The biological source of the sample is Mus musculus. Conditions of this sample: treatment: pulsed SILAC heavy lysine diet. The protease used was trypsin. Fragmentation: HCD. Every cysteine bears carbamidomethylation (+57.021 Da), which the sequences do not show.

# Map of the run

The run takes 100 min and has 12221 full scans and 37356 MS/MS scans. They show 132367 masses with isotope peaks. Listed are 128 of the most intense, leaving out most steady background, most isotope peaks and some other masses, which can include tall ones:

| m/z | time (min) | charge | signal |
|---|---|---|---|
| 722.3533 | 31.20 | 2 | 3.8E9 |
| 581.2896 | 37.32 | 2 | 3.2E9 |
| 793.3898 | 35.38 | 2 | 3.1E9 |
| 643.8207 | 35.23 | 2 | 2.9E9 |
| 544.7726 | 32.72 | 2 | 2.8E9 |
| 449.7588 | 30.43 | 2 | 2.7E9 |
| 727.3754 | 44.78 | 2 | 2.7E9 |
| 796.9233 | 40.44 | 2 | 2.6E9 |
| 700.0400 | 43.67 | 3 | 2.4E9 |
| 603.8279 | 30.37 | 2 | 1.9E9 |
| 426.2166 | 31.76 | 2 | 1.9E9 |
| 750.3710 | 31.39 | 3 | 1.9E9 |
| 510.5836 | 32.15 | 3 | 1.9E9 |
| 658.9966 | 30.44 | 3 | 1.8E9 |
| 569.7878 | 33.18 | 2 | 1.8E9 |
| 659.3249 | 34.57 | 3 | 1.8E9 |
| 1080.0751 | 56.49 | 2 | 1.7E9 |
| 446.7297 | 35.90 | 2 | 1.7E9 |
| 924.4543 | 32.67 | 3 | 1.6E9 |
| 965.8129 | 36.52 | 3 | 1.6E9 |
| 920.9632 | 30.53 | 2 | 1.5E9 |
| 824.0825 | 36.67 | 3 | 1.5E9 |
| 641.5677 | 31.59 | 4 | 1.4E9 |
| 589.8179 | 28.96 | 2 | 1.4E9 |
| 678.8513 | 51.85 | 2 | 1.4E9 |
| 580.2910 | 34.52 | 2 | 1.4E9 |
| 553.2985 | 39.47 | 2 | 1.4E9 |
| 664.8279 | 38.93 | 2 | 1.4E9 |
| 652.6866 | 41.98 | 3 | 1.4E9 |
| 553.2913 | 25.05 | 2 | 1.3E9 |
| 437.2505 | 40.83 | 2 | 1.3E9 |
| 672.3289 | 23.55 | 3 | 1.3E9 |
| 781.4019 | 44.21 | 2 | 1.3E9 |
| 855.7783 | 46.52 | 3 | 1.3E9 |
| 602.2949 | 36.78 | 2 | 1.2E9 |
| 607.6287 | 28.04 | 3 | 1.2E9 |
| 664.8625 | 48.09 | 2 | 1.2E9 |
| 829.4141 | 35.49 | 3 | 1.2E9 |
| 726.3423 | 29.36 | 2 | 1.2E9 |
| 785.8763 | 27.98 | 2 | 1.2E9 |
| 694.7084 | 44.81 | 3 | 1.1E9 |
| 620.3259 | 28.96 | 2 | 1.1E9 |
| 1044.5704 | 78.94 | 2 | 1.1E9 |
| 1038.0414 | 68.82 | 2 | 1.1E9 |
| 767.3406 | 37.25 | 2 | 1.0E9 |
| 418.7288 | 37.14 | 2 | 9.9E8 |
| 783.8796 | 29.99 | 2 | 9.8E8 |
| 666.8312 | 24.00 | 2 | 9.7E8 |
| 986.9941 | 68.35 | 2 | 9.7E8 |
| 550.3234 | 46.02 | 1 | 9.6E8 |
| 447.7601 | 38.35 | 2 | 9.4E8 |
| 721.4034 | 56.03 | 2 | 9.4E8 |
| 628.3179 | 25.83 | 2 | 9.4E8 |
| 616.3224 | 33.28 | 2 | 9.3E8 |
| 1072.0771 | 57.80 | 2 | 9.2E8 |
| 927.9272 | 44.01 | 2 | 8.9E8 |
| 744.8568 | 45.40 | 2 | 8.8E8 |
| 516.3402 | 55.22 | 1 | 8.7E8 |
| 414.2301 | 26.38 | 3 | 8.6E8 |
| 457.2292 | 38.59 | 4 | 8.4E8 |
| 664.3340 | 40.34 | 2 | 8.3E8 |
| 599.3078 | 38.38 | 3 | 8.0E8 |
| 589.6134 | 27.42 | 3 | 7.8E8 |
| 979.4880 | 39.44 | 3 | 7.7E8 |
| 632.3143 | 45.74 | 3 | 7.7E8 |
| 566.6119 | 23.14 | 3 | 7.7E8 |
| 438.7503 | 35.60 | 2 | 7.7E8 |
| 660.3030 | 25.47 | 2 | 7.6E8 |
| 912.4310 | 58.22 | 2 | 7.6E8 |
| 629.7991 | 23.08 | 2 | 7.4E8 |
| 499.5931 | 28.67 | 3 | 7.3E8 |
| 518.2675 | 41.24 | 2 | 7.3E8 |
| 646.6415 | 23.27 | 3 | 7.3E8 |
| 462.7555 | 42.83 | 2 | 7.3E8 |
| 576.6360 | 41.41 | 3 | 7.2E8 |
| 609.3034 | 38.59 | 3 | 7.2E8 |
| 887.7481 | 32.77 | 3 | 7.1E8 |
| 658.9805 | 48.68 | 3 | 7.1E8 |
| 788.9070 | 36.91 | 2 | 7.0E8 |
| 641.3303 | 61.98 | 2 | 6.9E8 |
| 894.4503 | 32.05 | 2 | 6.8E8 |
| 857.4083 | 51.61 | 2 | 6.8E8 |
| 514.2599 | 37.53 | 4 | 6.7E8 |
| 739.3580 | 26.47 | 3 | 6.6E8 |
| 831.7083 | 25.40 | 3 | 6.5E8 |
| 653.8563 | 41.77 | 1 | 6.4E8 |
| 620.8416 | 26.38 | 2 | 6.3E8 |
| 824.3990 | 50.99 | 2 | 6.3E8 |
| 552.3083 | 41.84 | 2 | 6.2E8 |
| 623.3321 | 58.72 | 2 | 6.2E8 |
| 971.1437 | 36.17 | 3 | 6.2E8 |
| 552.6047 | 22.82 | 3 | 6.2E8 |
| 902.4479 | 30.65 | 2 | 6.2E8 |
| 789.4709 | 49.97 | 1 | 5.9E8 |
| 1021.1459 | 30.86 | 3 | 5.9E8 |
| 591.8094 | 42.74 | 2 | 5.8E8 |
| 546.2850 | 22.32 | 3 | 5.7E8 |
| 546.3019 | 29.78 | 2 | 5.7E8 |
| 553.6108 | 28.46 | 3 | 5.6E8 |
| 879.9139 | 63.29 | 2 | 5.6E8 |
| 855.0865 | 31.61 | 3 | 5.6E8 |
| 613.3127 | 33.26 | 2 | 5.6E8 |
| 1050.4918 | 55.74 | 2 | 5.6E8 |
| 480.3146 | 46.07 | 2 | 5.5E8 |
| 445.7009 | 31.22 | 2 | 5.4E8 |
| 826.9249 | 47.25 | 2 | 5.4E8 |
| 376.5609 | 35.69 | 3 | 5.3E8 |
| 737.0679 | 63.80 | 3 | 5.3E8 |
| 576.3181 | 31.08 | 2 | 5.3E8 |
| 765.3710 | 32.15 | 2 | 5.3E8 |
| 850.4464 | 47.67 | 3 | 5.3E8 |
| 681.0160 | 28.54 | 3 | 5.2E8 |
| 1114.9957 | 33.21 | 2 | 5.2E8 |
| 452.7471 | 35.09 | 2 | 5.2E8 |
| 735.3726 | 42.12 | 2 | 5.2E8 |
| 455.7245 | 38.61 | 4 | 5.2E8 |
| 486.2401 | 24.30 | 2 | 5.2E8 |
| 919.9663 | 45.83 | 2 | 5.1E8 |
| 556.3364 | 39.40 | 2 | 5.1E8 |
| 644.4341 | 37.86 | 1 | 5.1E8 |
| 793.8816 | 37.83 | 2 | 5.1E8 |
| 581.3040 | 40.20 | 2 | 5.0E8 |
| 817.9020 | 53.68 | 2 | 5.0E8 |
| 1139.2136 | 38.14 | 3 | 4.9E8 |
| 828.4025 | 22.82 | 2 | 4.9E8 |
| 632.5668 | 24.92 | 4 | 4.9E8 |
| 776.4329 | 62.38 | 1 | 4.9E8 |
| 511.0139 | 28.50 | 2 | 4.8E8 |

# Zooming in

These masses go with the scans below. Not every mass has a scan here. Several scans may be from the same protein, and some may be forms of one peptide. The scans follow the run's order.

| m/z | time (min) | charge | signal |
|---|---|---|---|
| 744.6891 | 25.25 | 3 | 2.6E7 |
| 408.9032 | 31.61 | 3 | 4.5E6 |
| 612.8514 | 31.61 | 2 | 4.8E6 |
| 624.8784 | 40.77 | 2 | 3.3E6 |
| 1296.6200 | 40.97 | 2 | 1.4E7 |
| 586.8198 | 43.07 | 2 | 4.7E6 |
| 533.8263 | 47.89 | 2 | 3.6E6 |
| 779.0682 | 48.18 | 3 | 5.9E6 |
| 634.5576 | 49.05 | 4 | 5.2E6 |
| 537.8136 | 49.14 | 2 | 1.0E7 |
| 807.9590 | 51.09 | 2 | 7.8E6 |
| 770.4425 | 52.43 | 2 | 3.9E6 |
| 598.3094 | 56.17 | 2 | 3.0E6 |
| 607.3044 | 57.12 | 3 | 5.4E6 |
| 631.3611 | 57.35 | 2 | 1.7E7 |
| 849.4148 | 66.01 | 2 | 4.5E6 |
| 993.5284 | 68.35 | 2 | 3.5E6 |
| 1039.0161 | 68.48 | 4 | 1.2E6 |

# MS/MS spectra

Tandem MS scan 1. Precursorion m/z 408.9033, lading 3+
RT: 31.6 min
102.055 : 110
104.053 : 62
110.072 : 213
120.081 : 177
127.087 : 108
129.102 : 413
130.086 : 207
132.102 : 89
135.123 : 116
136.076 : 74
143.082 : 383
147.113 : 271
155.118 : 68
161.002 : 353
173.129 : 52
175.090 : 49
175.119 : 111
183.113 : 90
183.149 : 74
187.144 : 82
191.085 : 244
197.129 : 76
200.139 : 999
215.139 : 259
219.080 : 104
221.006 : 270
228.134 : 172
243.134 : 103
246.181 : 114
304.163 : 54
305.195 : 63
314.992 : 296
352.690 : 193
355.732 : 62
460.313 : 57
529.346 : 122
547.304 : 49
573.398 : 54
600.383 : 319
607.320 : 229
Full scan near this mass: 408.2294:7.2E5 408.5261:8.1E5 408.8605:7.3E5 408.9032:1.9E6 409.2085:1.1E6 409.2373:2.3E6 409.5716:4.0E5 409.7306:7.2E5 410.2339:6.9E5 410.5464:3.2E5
Annotation: y1 147.113; y2 246.181; y4 460.313; y5 573.398; y6^2 355.732; b2 243.134; y1-18 129.102; y1-17 130.086; y10-18^2 547.304; a2 215.139; imm(E) 102.055; imm(H) 110.072
Rank 1: LENSAHLTIVK
Match confidence: almost certain
Lower-ranked matches: none found
Protein: Titin (Ttn, A2ASS6)

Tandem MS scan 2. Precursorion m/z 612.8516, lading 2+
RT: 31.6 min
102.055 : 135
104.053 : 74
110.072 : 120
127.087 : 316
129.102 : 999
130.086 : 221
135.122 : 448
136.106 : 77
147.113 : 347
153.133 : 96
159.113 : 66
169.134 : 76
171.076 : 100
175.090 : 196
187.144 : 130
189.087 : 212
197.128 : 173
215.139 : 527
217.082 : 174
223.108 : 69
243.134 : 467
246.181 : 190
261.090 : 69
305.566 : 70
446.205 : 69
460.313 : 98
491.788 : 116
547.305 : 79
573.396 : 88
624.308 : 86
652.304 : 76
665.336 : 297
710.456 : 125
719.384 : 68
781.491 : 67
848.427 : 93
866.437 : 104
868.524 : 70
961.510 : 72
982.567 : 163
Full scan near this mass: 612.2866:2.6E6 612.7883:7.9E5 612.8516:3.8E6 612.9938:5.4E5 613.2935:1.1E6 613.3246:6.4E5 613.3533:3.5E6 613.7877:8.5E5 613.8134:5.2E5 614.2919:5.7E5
Same neutral mass as scan 1, in a different charge state and at about the same time. Shared peaks include scan 1's b2, y1, y2, y4 and y5.
Annotation: y1 147.113; y2 246.181; y4 460.313; y5 573.396; y6 710.456; y7 781.491; y8 868.524; y9 982.567; y9^2 491.788; b2 243.134; b6 652.304; b8 866.437; y1-18 129.102; y1-17 130.086; y10-18^2 547.305; b8-18 848.427; b9-18 961.510; a2 215.139; a6 624.308; imm(E) 102.055; imm(H) 110.072
Rank 1: LENSAHLTIVK
Match confidence: almost certain
Lower-ranked matches: none found
Protein: Titin (Ttn, A2ASS6)

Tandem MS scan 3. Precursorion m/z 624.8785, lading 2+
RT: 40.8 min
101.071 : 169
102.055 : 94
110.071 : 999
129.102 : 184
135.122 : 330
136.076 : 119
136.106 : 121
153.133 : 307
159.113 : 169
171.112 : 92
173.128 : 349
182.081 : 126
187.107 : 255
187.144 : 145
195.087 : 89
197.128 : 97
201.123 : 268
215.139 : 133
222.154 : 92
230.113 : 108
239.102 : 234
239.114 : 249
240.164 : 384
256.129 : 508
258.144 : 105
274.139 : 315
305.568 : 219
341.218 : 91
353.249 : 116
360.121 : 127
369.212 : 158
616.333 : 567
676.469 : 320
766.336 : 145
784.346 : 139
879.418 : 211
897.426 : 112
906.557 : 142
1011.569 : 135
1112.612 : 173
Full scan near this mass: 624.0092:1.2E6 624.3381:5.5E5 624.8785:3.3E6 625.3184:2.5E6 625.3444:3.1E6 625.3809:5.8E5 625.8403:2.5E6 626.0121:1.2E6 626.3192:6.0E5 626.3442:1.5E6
Annotation: y1 153.133; y6 676.469; y8 906.557; b2 215.139; y1-18 135.122; y1-17 136.106; b2-18 197.128; a2 187.144; imm(Q) 101.071; imm(E) 102.055
Rank 1: LTQTEPVTLIK[Label:13C(6)]
Match confidence: more likely than not
Lower-ranked matches: none found
Protein: Titin (Ttn, A2ASS6), if the peptide is right

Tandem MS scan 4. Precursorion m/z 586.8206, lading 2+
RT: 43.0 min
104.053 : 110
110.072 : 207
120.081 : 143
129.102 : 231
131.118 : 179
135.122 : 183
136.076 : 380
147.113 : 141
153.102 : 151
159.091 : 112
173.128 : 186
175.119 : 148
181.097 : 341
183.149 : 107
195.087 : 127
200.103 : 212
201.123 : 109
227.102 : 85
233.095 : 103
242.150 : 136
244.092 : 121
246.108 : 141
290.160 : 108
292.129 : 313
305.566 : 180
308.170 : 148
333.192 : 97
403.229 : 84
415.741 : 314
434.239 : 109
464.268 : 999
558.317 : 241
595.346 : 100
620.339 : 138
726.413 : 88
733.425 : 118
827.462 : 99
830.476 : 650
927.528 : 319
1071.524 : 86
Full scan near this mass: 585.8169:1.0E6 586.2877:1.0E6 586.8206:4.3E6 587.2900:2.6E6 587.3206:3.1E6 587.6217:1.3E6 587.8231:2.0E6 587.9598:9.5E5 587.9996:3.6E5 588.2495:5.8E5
Annotation: y1 147.113; y2 333.192; y3 434.239; y5 620.339; y6 733.425; y7 830.476; y7^2 415.741; y8 927.528; y8^2 464.268; b3 246.108; y1-18 129.102; int PPISVT 595.346; imm(W) 159.091
Rank 1: SGTPPISVTWK
Match confidence: almost certain
Lower-ranked matches: none found
Protein: Titin (Ttn, A2ASS6)

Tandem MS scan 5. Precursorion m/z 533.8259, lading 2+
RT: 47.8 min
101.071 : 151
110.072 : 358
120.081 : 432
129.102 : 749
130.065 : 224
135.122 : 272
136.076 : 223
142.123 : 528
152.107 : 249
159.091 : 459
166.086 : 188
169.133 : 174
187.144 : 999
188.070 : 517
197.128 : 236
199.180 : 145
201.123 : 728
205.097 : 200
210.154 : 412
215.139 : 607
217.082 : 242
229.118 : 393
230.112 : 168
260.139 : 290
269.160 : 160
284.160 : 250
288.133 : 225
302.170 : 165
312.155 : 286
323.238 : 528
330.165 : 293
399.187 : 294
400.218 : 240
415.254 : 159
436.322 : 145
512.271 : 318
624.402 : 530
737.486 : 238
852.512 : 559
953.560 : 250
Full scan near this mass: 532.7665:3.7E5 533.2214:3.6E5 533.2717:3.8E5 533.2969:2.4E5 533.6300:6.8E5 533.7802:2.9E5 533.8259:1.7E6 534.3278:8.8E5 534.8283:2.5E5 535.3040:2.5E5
Annotation: y2 210.154; y3 323.238; y4 436.322; y6 624.402; y7 737.486; y8 852.512; y9 953.560; b2 215.139; b3 330.165; y1-18 135.122; b2-18 197.128; b3-18 312.155; b5-18 512.271; a2 187.144; a3 302.170; int IS 201.123; int TD 217.082; int DI 229.118; int ISTI 415.254
Rank 1: LTDISTIIGK[Label:13C(6)]
Match confidence: almost certain
Lower-ranked matches: none found
Protein: Titin (Ttn, A2ASS6)

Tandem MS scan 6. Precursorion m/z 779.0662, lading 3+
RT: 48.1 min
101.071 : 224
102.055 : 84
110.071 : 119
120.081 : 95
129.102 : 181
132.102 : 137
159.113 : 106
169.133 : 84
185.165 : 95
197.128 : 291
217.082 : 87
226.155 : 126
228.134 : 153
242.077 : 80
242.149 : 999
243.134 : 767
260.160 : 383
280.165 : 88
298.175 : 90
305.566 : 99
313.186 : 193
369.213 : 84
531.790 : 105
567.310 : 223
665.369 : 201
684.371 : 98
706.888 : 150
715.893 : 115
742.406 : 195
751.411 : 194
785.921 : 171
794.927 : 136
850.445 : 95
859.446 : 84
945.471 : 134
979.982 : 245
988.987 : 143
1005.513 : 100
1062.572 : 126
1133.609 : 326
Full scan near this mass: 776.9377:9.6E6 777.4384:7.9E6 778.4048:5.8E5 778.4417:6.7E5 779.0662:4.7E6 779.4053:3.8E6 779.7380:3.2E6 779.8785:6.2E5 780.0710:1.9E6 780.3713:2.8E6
Annotation: y1 132.102; y2 260.160; b2 226.155; b6 684.371; b9 1062.572; b9^2 531.790; b10 1133.609; b10^2 567.310; b12^2 665.369; b13^2 715.893; b14^2 751.411; b15^2 794.927; b16^2 859.446; b18^2 945.471; b19^2 988.987; y2-18 242.149; y2-17 243.134; b13-18^2 706.888; b14-18^2 742.406; b15-18^2 785.921; b16-18^2 850.445; b19-18^2 979.982; int PV-28 169.133; int PV 197.128; int SE 217.082; int VQ 228.134; int PVT-18 280.165; int PVT 298.175; int APVT 369.213; imm(Q) 101.071; imm(E) 102.055; imm(H) 110.071; imm(F) 120.081
Rank 1: KPPVFDQHLAPVTASEGDSVQL
Match confidence: almost certain
Lower-ranked matches: none found
Protein: Titin (Ttn, A2ASS6)

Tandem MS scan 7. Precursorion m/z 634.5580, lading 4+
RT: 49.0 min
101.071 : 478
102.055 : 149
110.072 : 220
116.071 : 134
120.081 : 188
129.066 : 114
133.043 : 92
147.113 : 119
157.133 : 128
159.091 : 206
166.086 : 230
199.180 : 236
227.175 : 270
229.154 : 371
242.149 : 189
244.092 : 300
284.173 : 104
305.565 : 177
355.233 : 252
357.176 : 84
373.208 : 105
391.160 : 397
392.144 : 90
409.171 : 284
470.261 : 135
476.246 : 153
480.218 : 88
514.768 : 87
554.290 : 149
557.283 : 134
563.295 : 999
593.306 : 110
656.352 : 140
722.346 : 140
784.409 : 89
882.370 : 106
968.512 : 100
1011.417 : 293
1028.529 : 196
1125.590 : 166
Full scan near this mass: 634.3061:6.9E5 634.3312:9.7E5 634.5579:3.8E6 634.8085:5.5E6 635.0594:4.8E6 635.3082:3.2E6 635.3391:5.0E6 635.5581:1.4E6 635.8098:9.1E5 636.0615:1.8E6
Annotation: y1 147.113; y2 284.173; y4 557.283; y5 656.352; y6 784.409; y8 1028.529; y8^2 514.768; y9 1125.590; y9^2 563.295; b2 129.066; b3 244.092; b5 480.218; b6 593.306; b7 722.346; b8 882.370; b9 1011.417; y9-18^2 554.290; a2 101.071; int LQ 242.149; imm(E) 102.055; imm(H) 110.072; imm(F) 120.081; imm(C(cam)) 133.043; imm(W) 159.091
Rank 1: GADVHLECELQGTPPFQVSWHK
Match confidence: almost certain
Lower-ranked matches: none found
Protein: Titin (Ttn, A2ASS6)

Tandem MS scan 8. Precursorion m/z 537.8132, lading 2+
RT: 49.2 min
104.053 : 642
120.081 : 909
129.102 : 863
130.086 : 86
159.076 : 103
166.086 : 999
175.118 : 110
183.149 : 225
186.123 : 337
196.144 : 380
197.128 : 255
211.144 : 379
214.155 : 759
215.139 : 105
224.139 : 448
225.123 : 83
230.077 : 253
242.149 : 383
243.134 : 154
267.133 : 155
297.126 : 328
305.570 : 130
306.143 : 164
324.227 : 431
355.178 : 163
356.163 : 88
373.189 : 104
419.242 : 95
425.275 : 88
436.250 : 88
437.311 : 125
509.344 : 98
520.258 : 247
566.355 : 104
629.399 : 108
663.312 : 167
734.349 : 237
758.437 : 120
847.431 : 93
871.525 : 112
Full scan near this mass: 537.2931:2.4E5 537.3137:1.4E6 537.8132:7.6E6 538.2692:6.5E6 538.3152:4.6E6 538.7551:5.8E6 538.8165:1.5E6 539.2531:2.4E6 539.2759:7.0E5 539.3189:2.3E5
Annotation: y1 166.086; y2 267.133; b2 186.123; b5 509.344; y3-18 306.143; int PLI 324.227; int PLIL 437.311; int PLILE 566.355; imm(F) 120.081
Rank 1: GKPLILEGTF
Match confidence: more likely than not
Lower-ranked matches: none found
Protein: Titin (Ttn, A2ASS6), if the peptide is right

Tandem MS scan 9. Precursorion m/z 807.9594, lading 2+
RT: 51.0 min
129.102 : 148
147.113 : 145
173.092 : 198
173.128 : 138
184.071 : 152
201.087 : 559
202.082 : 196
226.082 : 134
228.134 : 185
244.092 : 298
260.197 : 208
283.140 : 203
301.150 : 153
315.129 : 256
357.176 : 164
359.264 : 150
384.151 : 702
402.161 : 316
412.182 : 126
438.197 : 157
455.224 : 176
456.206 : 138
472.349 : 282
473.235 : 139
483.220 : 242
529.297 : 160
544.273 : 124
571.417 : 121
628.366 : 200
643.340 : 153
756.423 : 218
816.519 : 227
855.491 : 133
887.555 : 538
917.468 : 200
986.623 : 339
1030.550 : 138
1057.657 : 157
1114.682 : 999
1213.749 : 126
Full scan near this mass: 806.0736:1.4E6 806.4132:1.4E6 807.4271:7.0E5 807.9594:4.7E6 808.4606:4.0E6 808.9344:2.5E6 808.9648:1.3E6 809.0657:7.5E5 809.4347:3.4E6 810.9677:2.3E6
Annotation: y1 147.113; y2 260.197; y3 359.264; y4 472.349; y5 571.417; y8 816.519; y9 887.555; y10 986.623; y11 1057.657; y12 1114.682; y13 1213.749; b2 201.087; b3 315.129; b4 402.161; y1-18 129.102; b4-18 384.151; b5-18 483.220; a2 173.092; int NS-18 184.071; int NS 202.082; int EN-18 226.082; int VGA 228.134; int EN 244.092; int NSV-18 283.140; int NSV 301.150
Rank 1: AENSVGAVASSAVLVIK
Match confidence: almost certain
Lower-ranked matches: none found
Protein: Titin (Ttn, A2ASS6)

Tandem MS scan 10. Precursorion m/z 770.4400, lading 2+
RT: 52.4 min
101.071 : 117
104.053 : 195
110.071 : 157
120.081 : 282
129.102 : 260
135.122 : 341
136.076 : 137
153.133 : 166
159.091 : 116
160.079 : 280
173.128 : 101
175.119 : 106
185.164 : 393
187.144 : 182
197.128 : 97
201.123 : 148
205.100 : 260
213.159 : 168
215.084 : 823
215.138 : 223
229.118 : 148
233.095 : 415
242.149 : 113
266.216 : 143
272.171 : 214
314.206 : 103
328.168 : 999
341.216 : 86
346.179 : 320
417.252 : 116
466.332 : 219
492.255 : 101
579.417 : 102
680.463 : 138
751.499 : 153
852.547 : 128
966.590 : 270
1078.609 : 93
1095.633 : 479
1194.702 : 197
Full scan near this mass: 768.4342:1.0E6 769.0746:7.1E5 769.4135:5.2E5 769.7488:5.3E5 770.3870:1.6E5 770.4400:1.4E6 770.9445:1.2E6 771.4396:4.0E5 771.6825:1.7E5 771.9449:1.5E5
Annotation: y1 153.133; y2 266.216; y4 466.332; y5 579.417; y6 680.463; y7 751.499; y8 852.547; y9 966.590; y10 1095.633; y11 1194.702; b2 233.095; b3 346.179; y1-18 135.122; y10-17 1078.609; b2-18 215.084; b3-18 328.168; a2 205.100; int TV-28 173.128; int LV-28 185.164; int TL-28 187.144; int TL-18 197.128; int TV 201.123; int LV 213.159; int TL 215.138; int VE 229.118; int TLV 314.206; imm(M) 104.053
Rank 1: MTLVENTATLTVLK[Label:13C(6)]
Match confidence: almost certain
Lower-ranked matches: none found
Protein: Titin (Ttn, A2ASS6)

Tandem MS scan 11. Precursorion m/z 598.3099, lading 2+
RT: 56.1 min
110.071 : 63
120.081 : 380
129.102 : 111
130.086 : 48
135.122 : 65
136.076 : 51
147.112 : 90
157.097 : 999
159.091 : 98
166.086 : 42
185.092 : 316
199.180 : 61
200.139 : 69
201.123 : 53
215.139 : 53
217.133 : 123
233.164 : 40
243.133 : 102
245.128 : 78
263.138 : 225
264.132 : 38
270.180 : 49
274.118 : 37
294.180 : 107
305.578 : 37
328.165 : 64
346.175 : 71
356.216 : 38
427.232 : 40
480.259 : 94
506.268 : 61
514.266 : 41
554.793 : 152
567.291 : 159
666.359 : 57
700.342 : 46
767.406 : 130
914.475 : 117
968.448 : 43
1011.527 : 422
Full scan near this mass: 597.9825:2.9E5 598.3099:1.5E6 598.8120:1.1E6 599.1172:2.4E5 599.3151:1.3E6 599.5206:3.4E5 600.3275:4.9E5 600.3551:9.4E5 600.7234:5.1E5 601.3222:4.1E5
Annotation: y1 147.112; y2 294.180; y3 480.259; y4 567.291; y5 666.359; y6 767.406; y7 914.475; y8 1011.527; y8^2 506.268; y9^2 554.793; b2 185.092; y1-18 129.102; y1-17 130.086; b3-18 264.132; a2 157.097; int TV 201.123; int PF-28 217.133; int PF 245.128; int SW 274.118; int PFT-18 328.165; int PFT 346.175; imm(F) 120.081; imm(W) 159.091
Rank 1: SPPFTVSWFK
Match confidence: almost certain
Lower-ranked matches: none found
Protein: Titin (Ttn, A2ASS6)

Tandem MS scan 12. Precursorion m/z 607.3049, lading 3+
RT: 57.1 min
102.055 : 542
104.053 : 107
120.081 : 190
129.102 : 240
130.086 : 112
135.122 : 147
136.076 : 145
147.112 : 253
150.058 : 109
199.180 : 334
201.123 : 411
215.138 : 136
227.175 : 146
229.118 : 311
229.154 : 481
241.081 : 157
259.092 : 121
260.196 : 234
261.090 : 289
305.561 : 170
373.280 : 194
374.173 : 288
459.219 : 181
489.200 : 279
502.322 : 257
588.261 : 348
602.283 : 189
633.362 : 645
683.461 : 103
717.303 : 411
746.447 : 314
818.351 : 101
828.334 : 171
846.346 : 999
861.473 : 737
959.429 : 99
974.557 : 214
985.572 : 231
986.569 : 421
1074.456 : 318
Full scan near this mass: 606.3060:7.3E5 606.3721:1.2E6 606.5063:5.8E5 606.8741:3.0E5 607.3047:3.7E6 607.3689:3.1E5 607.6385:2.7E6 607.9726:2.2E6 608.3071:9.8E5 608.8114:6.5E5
Annotation: y1 147.112; y2 260.196; y3 373.280; y4 502.322; y5 633.362; y6 746.447; y7 861.473; y8 974.557; b5 459.219; b6 588.261; b7 717.303; b8 846.346; b9 959.429; b10 1074.456; y1-18 129.102; y1-17 130.086; b8-18 828.334; a8 818.351; int LL-28 199.180; int ID-28 201.123; int LL 227.175; int ID 229.118; int EE-18 241.081; int EE 259.092; int ME 261.090; int IME 374.173; int DIME 489.200; imm(E) 102.055; imm(M) 104.053
Rank 1: KGSGEEEEIDIMELLK
Match confidence: almost certain
Lower-ranked matches: none found
Protein: Titin (Ttn, A2ASS6)

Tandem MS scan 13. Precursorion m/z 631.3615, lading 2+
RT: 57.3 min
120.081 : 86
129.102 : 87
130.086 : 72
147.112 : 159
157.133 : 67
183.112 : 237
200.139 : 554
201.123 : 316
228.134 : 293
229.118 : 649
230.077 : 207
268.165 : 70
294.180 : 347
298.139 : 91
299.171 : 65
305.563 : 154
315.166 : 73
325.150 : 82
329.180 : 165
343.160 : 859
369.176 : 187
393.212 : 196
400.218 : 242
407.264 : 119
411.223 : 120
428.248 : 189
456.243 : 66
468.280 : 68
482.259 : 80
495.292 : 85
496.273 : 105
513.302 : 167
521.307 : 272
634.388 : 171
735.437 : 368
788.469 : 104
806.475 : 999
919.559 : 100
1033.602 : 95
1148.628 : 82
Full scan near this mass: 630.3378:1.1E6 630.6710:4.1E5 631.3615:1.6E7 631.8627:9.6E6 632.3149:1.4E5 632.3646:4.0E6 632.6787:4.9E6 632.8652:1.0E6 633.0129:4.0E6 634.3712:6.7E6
Annotation: y1 147.112; y2 294.180; y3 407.264; y4 521.307; y5 634.388; y6 735.437; y7 806.475; y8 919.559; y9 1033.602; y10 1148.628; b2 229.118; b3 343.160; b4 456.243; y1-18 129.102; y1-17 130.086; y7-18 788.469; b3-18 325.150; a2 201.123; a3 315.166; a4 428.248; int NI-28 200.139; int NI 228.134; int DN 230.077; int NIA 299.171; int TLN 329.180; int NIAT 400.218; imm(F) 120.081
Rank 1: LDNIATLNIFK
Match confidence: almost certain
Lower-ranked matches: none found
Protein: Titin (Ttn, A2ASS6)

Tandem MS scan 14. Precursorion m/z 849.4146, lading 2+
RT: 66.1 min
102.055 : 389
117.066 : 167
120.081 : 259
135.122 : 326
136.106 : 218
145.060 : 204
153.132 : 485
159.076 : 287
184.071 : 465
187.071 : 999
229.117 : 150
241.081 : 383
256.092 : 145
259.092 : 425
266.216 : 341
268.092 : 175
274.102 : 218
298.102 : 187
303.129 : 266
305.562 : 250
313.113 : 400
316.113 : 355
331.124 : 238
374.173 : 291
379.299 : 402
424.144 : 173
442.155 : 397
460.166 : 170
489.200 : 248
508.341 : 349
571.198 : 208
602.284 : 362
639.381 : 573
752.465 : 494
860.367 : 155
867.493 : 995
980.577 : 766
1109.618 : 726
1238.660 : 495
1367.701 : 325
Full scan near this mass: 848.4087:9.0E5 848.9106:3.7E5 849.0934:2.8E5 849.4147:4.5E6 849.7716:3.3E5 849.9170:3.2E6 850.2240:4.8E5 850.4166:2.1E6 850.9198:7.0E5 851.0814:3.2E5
Annotation: y1 153.132; y2 266.216; y3 379.299; y4 508.341; y5 639.381; y6 752.465; y7 867.493; y8 980.577; y9 1109.618; y10 1238.660; y11 1367.701; b2 145.060; b4 331.124; b5 460.166; y1-18 135.122; y1-17 136.106; b3-18 184.071; b4-18 313.113; b5-18 442.155; b6-18 571.198; a2 117.066; a4 303.129; int GE-28 159.076; int GE 187.071; int ID 229.117; int EE-18 241.081; int SGE-18 256.092; int EE 259.092; int SGE 274.102; int GEE-18 298.102; int GEE 316.113; int IME 374.173; int DIME 489.200; imm(E) 102.055
Rank 1: GSGEEEEIDIMELLK[Label:13C(6)]
Match confidence: almost certain
Lower-ranked matches: none found
Protein: Titin (Ttn, A2ASS6)

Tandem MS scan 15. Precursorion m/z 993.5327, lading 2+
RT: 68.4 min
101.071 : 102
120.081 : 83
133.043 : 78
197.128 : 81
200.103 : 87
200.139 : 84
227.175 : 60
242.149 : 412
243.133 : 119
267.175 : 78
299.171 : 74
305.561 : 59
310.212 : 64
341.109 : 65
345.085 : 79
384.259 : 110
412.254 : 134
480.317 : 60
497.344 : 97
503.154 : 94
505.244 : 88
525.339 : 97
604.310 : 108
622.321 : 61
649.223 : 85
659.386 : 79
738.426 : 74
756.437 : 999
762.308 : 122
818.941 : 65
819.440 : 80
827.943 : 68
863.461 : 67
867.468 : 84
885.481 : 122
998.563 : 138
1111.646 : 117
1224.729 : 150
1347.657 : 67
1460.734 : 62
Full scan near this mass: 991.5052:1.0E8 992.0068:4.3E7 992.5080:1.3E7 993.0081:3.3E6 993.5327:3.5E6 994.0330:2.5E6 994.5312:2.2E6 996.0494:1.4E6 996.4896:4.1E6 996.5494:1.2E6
Annotation: y5 659.386; y6 756.437; y7 885.481; y8 998.563; y9 1111.646; y10 1224.729; b6 649.223; b7 762.308; y7-18 867.468; b3-18 345.085; b5-18 503.154; int AQ 200.103; int IL 227.175; int QI 242.149; int LE 243.133; int PPYF 505.244; int PPYFV 604.310; imm(Q) 101.071; imm(F) 120.081; imm(C(cam)) 133.043
Rank 1: DSCSAQILILEPPYFVK[Label:13C(6)]
Match confidence: highly likely
Lower-ranked matches: none found
Protein: Titin (Ttn, A2ASS6)

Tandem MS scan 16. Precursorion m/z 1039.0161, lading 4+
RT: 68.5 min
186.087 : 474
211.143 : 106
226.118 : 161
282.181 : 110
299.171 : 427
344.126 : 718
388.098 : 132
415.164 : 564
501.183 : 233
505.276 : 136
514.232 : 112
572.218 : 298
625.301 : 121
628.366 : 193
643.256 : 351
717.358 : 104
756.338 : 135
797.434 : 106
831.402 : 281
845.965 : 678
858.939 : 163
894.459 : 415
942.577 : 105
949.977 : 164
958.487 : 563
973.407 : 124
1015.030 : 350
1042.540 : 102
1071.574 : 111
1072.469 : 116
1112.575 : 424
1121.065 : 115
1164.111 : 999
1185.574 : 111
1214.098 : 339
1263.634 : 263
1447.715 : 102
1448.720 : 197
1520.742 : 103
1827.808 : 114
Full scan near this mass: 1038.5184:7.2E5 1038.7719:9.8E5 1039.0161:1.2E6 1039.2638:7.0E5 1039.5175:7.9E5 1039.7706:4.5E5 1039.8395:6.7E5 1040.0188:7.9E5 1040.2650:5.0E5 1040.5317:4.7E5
Annotation: y4 505.276; y8 942.577; y20^2 1121.065; y22^2 1214.098; y23^2 1263.634; b7 831.402; b10 1112.575
Rank 1: NPPFFDIPLAPMDAVVGESADLECHVTGTQPIKVTWAK with an M+2 precursor
Match confidence: about even
Lower-ranked matches: none found
Protein: Titin (Ttn, A2ASS6), if the peptide is right

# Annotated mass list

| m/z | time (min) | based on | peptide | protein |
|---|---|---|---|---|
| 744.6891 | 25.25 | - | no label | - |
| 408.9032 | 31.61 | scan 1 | LENSAHLTIVK | Ttn |
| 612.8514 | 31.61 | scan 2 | LENSAHLTIVK | Ttn |
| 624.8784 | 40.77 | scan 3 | LTQTEPVTLIK[Label:13C(6)] (uncertain) | Ttn, if the peptide is right |
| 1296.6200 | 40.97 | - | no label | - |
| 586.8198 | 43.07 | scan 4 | SGTPPISVTWK | Ttn |
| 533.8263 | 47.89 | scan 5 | LTDISTIIGK[Label:13C(6)] | Ttn |
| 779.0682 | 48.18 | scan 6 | KPPVFDQHLAPVTASEGDSVQL | Ttn |
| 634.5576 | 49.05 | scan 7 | GADVHLECELQGTPPFQVSWHK | Ttn |
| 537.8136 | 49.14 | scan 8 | GKPLILEGTF (uncertain) | Ttn, if the peptide is right |
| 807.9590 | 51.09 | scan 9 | AENSVGAVASSAVLVIK | Ttn |
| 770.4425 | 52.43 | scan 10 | MTLVENTATLTVLK[Label:13C(6)] | Ttn |
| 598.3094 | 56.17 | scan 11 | SPPFTVSWFK | Ttn |
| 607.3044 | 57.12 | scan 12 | KGSGEEEEIDIMELLK | Ttn |
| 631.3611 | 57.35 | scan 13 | LDNIATLNIFK | Ttn |
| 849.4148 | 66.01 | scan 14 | GSGEEEEIDIMELLK[Label:13C(6)] | Ttn |
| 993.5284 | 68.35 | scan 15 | DSCSAQILILEPPYFVK[Label:13C(6)] | Ttn |
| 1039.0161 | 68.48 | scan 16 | NPPFFDIPLAPMDAVVGESADLECHVTGTQPIKVTWAK with an M+2 precursor (uncertain) | Ttn, if the peptide is right |

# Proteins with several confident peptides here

- Scans 1, 2, 4, 5, 6, 7, 9, 10, 11, 12, 13, 14 and 15: 12 peptides of Titin (Ttn, A2ASS6). These scans cover residues 7982-7998, 8148-8161, 8301-8322, 8386-8395, 8689-8698, 8780-8790, 8837-8853, 8996-9006, 9092-9102, 9232-9253 and 9457-9472 of its 35213 residues. Scans 3, 8 and 16 may belong here too.